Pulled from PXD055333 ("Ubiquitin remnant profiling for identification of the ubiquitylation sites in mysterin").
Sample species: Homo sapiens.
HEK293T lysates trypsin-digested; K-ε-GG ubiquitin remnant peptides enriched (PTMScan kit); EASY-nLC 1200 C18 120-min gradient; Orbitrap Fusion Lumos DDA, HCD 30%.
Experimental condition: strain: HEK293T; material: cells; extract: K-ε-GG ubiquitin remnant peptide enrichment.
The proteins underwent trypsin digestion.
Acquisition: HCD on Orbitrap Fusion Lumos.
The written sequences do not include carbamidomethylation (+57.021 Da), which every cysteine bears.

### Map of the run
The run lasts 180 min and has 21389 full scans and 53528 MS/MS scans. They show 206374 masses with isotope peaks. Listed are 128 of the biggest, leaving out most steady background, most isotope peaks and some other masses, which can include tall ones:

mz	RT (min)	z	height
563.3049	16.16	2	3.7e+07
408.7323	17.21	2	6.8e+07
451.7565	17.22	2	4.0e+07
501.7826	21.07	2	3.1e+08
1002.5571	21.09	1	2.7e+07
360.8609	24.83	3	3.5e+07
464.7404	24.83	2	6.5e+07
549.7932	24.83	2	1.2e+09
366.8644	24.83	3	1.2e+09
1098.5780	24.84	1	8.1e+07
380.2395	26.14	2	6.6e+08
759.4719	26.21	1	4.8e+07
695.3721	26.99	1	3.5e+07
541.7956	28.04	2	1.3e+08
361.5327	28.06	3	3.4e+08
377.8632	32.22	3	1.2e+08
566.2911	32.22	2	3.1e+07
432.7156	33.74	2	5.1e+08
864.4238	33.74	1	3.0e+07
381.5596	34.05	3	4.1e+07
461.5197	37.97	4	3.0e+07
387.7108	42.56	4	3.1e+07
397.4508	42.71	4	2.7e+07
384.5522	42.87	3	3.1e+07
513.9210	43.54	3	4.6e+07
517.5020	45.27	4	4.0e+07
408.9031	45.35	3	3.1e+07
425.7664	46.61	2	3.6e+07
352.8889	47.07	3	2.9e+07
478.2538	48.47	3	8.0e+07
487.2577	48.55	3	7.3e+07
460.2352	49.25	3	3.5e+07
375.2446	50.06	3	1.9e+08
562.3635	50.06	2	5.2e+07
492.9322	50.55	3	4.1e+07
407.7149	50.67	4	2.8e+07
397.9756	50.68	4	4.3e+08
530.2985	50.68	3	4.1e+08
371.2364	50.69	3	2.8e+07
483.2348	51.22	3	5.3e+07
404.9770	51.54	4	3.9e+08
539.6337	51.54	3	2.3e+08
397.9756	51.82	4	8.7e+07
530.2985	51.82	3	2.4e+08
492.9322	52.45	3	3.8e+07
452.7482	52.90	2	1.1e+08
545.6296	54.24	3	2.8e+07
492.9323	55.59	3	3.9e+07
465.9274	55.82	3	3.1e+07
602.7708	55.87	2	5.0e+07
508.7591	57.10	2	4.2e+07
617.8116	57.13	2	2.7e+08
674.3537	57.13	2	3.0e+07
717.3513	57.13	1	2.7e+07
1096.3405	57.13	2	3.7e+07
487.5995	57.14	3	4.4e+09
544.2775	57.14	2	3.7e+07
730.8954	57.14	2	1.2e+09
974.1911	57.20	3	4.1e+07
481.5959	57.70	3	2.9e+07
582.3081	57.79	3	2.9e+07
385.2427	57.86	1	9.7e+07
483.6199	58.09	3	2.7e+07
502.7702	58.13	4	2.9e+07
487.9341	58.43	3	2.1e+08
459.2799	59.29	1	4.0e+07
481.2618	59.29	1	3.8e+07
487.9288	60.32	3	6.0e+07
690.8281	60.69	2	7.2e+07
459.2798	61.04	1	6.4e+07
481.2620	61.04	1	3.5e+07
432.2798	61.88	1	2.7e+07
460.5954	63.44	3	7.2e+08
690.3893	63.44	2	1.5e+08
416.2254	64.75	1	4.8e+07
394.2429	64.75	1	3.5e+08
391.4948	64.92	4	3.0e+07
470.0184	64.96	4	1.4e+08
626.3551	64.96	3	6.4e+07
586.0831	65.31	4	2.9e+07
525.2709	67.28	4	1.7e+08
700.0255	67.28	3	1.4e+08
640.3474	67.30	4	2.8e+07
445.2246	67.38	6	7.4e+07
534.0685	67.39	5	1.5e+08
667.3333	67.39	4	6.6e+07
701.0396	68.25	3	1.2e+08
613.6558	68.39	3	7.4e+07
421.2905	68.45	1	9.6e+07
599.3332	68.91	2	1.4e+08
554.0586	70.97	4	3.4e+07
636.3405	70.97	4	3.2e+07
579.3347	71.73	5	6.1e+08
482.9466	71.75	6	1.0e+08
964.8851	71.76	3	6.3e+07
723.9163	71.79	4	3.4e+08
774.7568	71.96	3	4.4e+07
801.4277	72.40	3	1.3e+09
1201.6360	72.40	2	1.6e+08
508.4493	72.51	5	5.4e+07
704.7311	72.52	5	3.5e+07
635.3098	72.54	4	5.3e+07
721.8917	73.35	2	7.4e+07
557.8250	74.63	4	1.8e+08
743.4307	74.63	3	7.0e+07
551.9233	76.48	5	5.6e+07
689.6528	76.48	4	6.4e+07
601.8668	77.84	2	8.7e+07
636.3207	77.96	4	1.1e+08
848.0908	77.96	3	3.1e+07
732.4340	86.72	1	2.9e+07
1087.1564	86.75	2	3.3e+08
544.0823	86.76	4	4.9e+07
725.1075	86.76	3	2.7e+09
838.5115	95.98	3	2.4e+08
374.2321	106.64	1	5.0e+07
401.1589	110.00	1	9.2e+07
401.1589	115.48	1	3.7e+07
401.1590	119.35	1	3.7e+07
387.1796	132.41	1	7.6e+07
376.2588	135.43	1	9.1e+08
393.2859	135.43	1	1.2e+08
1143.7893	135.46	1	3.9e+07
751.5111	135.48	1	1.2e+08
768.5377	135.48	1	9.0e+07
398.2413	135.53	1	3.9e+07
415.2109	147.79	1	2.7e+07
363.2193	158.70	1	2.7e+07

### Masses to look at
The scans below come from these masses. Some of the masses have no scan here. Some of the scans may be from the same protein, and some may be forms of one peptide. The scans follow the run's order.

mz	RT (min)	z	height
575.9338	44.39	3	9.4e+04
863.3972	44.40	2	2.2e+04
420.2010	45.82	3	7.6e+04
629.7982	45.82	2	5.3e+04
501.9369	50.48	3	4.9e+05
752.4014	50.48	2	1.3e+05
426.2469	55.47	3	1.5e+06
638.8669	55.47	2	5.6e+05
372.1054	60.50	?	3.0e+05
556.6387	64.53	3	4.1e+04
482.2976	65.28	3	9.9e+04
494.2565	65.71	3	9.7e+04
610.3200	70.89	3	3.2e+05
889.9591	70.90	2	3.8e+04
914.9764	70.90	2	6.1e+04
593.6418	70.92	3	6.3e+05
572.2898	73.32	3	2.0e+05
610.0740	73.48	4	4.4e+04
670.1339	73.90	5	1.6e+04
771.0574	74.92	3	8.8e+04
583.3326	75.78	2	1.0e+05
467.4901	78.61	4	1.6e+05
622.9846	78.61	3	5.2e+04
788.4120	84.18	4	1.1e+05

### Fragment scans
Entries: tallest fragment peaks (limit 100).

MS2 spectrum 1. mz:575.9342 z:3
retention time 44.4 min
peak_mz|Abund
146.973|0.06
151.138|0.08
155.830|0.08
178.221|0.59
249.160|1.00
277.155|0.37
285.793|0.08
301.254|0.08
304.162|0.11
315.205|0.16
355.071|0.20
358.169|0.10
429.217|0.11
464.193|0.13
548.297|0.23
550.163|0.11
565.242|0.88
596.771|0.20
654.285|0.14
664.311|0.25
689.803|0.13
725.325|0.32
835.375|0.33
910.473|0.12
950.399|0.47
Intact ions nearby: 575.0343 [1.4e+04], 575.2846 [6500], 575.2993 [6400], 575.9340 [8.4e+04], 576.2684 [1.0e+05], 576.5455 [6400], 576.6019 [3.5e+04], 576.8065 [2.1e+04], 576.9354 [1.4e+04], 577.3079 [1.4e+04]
Top hit: YLAADK[+114.0429]DGNVTCER - secure, 99%
Assigned peaks: 249.160 -> a_2; 277.155 -> b_2; 304.162 -> y_2; 464.193 -> y_3; 565.242 -> y_4; 596.771 -> y_9++; 654.285 -> y_10++; 664.311 -> y_5; 689.803 -> y_11++; 725.325 -> y_12++; 835.375 -> y_7; 950.399 -> y_8

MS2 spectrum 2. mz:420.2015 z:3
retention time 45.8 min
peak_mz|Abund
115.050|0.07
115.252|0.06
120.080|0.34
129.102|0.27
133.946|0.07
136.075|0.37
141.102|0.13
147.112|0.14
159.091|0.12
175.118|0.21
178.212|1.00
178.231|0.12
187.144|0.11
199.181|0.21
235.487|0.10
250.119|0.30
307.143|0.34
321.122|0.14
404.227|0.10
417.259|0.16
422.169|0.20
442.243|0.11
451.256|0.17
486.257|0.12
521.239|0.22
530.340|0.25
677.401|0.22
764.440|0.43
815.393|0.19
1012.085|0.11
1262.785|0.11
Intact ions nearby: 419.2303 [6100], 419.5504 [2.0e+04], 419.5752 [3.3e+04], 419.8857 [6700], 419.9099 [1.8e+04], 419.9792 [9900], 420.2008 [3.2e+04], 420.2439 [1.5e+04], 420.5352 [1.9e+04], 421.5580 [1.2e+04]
Top hit: NYFAK[+114.0429]VDCK - secure, 99%
Assigned peaks: 120.080 -> imm(F); 129.102 -> y_1-H2O; 136.075 -> imm(Y); 147.112 -> y_1; 250.119 -> a_2; 307.143 -> y_2; 422.169 -> y_3; 521.239 -> y_4

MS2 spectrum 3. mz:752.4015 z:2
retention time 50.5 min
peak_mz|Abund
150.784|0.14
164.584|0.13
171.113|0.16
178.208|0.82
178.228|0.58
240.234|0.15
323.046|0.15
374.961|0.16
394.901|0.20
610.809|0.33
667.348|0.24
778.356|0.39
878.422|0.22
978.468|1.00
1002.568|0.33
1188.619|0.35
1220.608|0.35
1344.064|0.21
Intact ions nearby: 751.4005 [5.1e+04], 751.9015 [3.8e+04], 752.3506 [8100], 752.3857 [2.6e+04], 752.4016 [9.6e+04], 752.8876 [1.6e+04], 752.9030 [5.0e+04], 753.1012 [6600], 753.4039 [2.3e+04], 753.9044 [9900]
Top hit: VAIK[+114.0429]TVNEAASMR - probable, 90%
Assigned peaks: 171.113 -> b_2; 610.809 -> y_10++; 667.348 -> y_11++; 778.356 -> y_7; 978.468 -> y_9; 1220.608 -> y_10

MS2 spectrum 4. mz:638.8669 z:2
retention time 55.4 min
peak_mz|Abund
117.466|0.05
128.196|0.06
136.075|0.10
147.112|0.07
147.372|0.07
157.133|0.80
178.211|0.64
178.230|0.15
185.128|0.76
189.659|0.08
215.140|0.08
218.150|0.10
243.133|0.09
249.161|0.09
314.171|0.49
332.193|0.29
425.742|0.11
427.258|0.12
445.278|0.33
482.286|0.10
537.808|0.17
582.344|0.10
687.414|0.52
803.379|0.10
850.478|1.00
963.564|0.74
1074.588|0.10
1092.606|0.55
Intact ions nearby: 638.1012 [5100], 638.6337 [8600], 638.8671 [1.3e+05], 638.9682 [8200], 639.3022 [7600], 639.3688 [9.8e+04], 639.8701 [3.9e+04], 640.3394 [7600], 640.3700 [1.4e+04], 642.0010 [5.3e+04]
Top hit: ALELYK[+114.0429]INAK - secure, 99%
Assigned peaks: 136.075 -> imm(Y); 147.112 -> y_1; 157.133 -> a_2; 185.128 -> b_2; 215.140 -> int. LE-CO; 218.150 -> y_2; 243.133 -> int. LE; 314.171 -> b_3; 332.193 -> y_3; 425.742 -> y_6++; 427.258 -> b_4; 445.278 -> y_4; 482.286 -> y_7++; 687.414 -> y_5; 850.478 -> y_6; 963.564 -> y_7; 1074.588 -> y_8-H2O; 1092.606 -> y_8

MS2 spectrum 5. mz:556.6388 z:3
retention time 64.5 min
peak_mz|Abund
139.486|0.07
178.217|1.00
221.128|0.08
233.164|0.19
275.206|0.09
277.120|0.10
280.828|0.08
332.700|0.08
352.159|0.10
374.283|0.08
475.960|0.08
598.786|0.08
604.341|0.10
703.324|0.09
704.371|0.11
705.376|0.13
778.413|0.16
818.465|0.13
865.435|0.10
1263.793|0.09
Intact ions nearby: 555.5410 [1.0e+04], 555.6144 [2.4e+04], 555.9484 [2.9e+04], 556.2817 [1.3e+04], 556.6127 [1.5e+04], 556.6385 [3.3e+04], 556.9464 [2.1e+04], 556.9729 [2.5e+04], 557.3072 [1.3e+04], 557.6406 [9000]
Top hit: IFEAFK[+114.0429]LTDDVKK - secure, 99%
Assigned peaks: 233.164 -> a_2; 275.206 -> y_2; 374.283 -> y_3; 604.341 -> y_5; 704.371 -> y_11++; 705.376 -> y_6; 818.465 -> y_7

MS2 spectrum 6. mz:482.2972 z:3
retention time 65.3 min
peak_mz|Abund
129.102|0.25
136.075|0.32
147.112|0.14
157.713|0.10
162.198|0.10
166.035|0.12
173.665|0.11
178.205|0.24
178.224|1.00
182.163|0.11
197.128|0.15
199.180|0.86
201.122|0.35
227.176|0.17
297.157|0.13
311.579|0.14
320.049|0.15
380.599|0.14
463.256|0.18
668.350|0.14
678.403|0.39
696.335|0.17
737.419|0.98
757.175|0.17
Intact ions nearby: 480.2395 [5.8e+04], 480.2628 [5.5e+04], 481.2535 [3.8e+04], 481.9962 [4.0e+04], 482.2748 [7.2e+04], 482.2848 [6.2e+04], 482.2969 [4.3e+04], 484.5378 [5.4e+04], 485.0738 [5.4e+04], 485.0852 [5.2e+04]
Top hit: unidentified

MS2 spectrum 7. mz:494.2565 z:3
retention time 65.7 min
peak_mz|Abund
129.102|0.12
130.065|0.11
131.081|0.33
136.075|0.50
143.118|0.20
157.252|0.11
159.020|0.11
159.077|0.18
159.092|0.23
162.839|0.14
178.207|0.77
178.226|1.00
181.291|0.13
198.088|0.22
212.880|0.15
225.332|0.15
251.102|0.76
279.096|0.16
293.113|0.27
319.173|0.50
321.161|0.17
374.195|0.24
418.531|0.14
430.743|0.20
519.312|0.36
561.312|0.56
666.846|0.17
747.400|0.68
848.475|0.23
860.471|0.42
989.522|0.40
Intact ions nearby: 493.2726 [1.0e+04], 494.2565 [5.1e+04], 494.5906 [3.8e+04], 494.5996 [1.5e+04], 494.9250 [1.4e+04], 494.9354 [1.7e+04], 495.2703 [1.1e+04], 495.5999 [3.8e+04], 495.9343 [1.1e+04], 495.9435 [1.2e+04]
Top hit: GTGLYELWK[+114.0429]SGR - secure, 99%
Assigned peaks: 131.081 -> a_2; 136.075 -> imm(Y); 159.077 -> b_2; 159.092 -> imm(W); 198.088 -> b_3-H2O; 293.113 -> int. YE; 319.173 -> y_3; 374.195 -> y_5++; 430.743 -> y_6++; 561.312 -> y_4; 747.400 -> y_5; 860.471 -> y_6; 989.522 -> y_7

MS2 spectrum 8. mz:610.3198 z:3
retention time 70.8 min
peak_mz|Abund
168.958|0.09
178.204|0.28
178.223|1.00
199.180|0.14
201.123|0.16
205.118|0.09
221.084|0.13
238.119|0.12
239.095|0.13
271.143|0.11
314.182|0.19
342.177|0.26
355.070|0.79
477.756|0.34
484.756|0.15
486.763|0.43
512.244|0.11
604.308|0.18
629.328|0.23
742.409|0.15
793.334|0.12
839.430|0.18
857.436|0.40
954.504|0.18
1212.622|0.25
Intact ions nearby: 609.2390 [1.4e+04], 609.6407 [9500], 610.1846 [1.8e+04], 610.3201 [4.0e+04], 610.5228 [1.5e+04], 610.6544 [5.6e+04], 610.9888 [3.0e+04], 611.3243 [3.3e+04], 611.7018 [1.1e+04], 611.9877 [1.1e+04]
Top hit: AK[+114.0429]TVDLDPGTLYVHSV - secure, 99%
Assigned peaks: 201.123 -> int. TV; 205.118 -> y_2; 314.182 -> b_2; 342.177 -> y_3; 486.763 -> y_9++; 604.308 -> y_5; 629.328 -> b_5; 742.409 -> b_6; 839.430 -> b_7-H2O; 857.436 -> b_7

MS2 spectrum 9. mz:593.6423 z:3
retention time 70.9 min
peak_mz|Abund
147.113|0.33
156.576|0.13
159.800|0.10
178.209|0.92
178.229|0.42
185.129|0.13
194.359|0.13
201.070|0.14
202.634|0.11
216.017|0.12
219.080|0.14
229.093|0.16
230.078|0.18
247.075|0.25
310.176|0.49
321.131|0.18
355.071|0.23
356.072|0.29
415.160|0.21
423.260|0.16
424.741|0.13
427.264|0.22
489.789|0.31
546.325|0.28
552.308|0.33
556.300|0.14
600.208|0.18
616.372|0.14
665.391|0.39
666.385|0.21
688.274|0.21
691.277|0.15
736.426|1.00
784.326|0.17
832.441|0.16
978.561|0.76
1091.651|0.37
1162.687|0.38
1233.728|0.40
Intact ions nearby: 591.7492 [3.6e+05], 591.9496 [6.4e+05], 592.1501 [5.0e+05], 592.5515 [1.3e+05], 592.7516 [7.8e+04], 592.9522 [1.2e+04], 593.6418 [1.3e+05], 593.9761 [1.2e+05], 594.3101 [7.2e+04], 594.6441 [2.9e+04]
Top hit: MDNNAAAIK[+114.0429]ALELYK - secure, 99%
Assigned peaks: 147.113 -> y_1; 185.129 -> int. AI; 219.080 -> a_2; 229.093 -> int. NN; 230.078 -> int. DN; 247.075 -> b_2; 310.176 -> y_2; 415.160 -> int. DNNA; 423.260 -> y_3; 427.264 -> int. AIK[+114.0429]; 489.789 -> y_7++; 546.325 -> y_8++; 552.308 -> y_4; 600.208 -> b_6-NH3; 665.391 -> y_5; 688.274 -> b_7; 736.426 -> y_6; 784.326 -> b_8-NH3; 978.561 -> y_7; 1091.651 -> y_8; 1162.687 -> y_9; 1233.728 -> y_10

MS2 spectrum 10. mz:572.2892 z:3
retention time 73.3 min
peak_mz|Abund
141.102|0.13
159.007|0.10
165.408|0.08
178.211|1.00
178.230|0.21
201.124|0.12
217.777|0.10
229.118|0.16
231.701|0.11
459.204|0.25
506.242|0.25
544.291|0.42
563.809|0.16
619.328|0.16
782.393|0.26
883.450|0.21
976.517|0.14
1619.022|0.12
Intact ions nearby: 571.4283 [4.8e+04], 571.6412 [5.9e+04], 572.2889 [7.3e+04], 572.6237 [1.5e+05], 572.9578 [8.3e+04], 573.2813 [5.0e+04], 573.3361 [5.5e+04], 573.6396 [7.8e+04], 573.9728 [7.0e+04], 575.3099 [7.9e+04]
Top hit: IDFK[+114.0429]DVTYLTEEK - probable, 90%
Assigned peaks: 201.124 -> a_2; 229.118 -> b_2; 506.242 -> y_4; 619.328 -> y_5; 782.393 -> y_6; 883.450 -> y_7

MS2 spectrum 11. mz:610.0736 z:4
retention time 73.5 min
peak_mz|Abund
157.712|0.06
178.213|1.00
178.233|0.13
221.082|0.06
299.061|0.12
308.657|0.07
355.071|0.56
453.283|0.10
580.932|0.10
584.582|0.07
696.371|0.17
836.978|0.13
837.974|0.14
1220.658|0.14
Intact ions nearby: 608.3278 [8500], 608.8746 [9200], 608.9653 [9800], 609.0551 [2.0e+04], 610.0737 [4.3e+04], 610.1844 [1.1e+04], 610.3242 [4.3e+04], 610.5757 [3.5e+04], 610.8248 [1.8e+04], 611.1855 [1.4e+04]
Top hit: ASDGSFSLPLK[+114.0429]PVISQPIHDSK - uncertain, 60%
Assigned peaks: 696.371 -> y_6; 836.978 -> y_14++; 1220.658 -> y_11

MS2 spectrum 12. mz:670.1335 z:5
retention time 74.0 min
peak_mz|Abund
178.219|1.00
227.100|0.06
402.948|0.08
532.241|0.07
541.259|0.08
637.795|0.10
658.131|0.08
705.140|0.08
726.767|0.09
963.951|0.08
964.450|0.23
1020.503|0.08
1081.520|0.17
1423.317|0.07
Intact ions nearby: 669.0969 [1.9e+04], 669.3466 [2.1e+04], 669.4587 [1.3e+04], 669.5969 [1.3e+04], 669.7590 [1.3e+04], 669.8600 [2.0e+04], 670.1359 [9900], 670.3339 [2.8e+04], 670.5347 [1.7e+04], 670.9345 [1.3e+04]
Top hit: NGPDTERLPTSHTCFNVLLLPEYSSK[+114.0429]EK - uncertain, 55%; alternatively NGPDTERLPTSHTCFNVLLLPEYSSKEK[+114.0429] - outside chance, 5%
The peaks do not settle the modification site.
Assigned peaks for the leading candidate: 541.259 -> b_10++; 963.951 -> b_17++; 1020.503 -> b_18++; 1081.520 -> b_10

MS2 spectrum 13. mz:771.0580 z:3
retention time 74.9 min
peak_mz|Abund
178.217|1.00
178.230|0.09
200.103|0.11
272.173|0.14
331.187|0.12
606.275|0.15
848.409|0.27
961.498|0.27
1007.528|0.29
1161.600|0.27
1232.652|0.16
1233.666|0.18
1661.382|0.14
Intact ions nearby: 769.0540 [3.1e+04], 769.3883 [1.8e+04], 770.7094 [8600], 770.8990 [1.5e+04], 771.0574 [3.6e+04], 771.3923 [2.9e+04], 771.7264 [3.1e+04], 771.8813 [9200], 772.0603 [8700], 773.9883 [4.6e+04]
Top hit: QAEFFLSQQASLLK[+114.0429]NDETK - probable, 90%
Assigned peaks: 200.103 -> b_2; 606.275 -> y_5; 848.409 -> y_6; 961.498 -> y_7; 1232.652 -> y_10; 1233.666 -> y_10 M+1

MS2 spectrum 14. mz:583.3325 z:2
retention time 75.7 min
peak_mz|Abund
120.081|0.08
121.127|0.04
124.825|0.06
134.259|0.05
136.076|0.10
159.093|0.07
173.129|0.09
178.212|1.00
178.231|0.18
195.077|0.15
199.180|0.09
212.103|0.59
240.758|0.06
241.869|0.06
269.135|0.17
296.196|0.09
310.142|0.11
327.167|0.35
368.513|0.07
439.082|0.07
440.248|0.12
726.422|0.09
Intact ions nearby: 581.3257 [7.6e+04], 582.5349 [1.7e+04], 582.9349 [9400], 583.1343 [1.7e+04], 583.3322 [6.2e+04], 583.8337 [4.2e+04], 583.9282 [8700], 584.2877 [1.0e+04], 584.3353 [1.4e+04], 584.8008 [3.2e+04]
Top hit: SPALAPSAIK[+114.0429]P - uncertain, 55%
Assigned peaks: 440.248 -> b_5; 726.422 -> y_6

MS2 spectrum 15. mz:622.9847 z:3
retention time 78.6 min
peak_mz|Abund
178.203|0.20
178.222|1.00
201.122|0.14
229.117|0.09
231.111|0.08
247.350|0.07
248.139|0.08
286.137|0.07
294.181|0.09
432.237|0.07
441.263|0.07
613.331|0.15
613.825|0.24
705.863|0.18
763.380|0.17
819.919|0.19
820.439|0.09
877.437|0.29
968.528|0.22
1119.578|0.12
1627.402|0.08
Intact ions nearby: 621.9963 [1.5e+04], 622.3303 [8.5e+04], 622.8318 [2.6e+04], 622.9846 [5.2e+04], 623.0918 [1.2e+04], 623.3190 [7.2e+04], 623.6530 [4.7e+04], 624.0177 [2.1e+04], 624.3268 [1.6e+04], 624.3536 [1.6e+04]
Top hit: IDIDYQK[+114.0429]LHDAFFK - probable, 85%
Assigned peaks: 201.122 -> a_2; 229.117 -> b_2; 294.181 -> y_2; 705.863 -> y_10++; 763.380 -> y_11++; 819.919 -> y_12++; 877.437 -> y_13++; 1119.578 -> y_8

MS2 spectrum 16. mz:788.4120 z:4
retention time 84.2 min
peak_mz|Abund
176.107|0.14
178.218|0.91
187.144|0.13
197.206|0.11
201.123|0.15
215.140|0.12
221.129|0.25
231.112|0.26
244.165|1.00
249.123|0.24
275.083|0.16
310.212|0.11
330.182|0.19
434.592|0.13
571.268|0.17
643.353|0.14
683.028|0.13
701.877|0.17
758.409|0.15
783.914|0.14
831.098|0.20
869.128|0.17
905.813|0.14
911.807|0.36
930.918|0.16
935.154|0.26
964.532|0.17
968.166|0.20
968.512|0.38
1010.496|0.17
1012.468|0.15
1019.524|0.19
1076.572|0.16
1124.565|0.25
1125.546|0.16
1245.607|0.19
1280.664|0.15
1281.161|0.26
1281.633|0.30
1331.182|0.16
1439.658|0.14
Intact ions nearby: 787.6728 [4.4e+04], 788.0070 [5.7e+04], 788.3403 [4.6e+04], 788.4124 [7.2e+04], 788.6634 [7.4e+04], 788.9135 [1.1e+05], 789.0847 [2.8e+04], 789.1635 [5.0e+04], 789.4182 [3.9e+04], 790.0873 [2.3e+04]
Top hit: FTVAELK[+114.0429]QLVARPDVVEMHDVTAQDPK - probable, 90%
Assigned peaks: 221.129 -> a_2; 231.112 -> b_2-H2O; 244.165 -> y_2; 249.123 -> b_2; 330.182 -> b_3-H2O; 571.268 -> y_10++; 643.353 -> b_6-H2O; 758.409 -> y_7; 783.914 -> precursor-H2O++++; 935.154 -> y_24+++; 968.166 -> y_25+++; 1010.496 -> y_9; 1124.565 -> y_20++

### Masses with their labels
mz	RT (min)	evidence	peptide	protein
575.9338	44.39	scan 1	YLAADK[+114.0429]DGNVTCER	FSCN1
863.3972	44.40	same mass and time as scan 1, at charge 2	YLAADK[+114.0429]DGNVTCER	FSCN1
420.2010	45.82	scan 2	NYFAK[+114.0429]VDCK	ANAPC5
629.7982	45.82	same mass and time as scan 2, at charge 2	NYFAK[+114.0429]VDCK	ANAPC5
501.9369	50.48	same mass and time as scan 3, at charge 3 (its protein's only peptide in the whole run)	VAIK[+114.0429]TVNEAASMR	IGF1R (rests on one peptide)
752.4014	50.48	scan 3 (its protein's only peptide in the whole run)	VAIK[+114.0429]TVNEAASMR	IGF1R (rests on one peptide)
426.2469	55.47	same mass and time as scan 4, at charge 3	ALELYK[+114.0429]INAK	UBE3A
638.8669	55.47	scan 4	ALELYK[+114.0429]INAK	UBE3A
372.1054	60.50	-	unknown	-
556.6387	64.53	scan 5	IFEAFK[+114.0429]LTDDVKK	SF3B2
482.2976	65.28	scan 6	unknown	-
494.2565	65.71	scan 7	GTGLYELWK[+114.0429]SGR	ELP3
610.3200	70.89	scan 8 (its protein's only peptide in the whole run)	AK[+114.0429]TVDLDPGTLYVHSV	SLC7A3 (rests on one peptide)
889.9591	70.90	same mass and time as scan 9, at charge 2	MDNNAAAIK[+114.0429]ALELYK	UBE3A
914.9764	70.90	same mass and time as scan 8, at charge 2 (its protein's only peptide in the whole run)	AK[+114.0429]TVDLDPGTLYVHSV	SLC7A3 (rests on one peptide)
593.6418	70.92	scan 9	MDNNAAAIK[+114.0429]ALELYK	UBE3A
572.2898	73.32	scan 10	IDFK[+114.0429]DVTYLTEEK	UBE3A
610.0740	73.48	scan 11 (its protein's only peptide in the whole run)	ASDGSFSLPLK[+114.0429]PVISQPIHDSK (uncertain)	NFKB2, if the peptide is right (rests on one peptide)
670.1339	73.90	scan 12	NGPDTERLPTSHTCFNVLLLPEYSSK[+114.0429]EK (uncertain)	UBE3A, if the peptide is right
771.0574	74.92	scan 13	QAEFFLSQQASLLK[+114.0429]NDETK	ANAPC5
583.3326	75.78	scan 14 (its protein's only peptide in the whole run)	SPALAPSAIK[+114.0429]P (uncertain)	PLPPR4, if the peptide is right (rests on one peptide)
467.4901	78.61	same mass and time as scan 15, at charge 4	IDIDYQK[+114.0429]LHDAFFK	SF3B2
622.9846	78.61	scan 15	IDIDYQK[+114.0429]LHDAFFK	SF3B2
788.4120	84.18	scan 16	FTVAELK[+114.0429]QLVARPDVVEMHDVTAQDPK	SF3B2

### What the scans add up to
- Scans 2 and 13: 2 peptides of Anaphase-promoting complex subunit 5 (ANAPC5, Q9UJX4). These scans cover residues 211-229 and 699-707 of its 755 residues.
- Scans 4, 9 and 10: 3 peptides of Ubiquitin-protein ligase E3A (UBE3A, Q05086). These scans cover residues 63-81 and 120-132 of its 875 residues. Scan 12 may belong here too.
- Scans 5, 15 and 16: 3 peptides of Splicing factor 3B subunit 2 (SF3B2, Q13435). These scans cover residues 389-401, 460-486 and 564-577 of its 895 residues.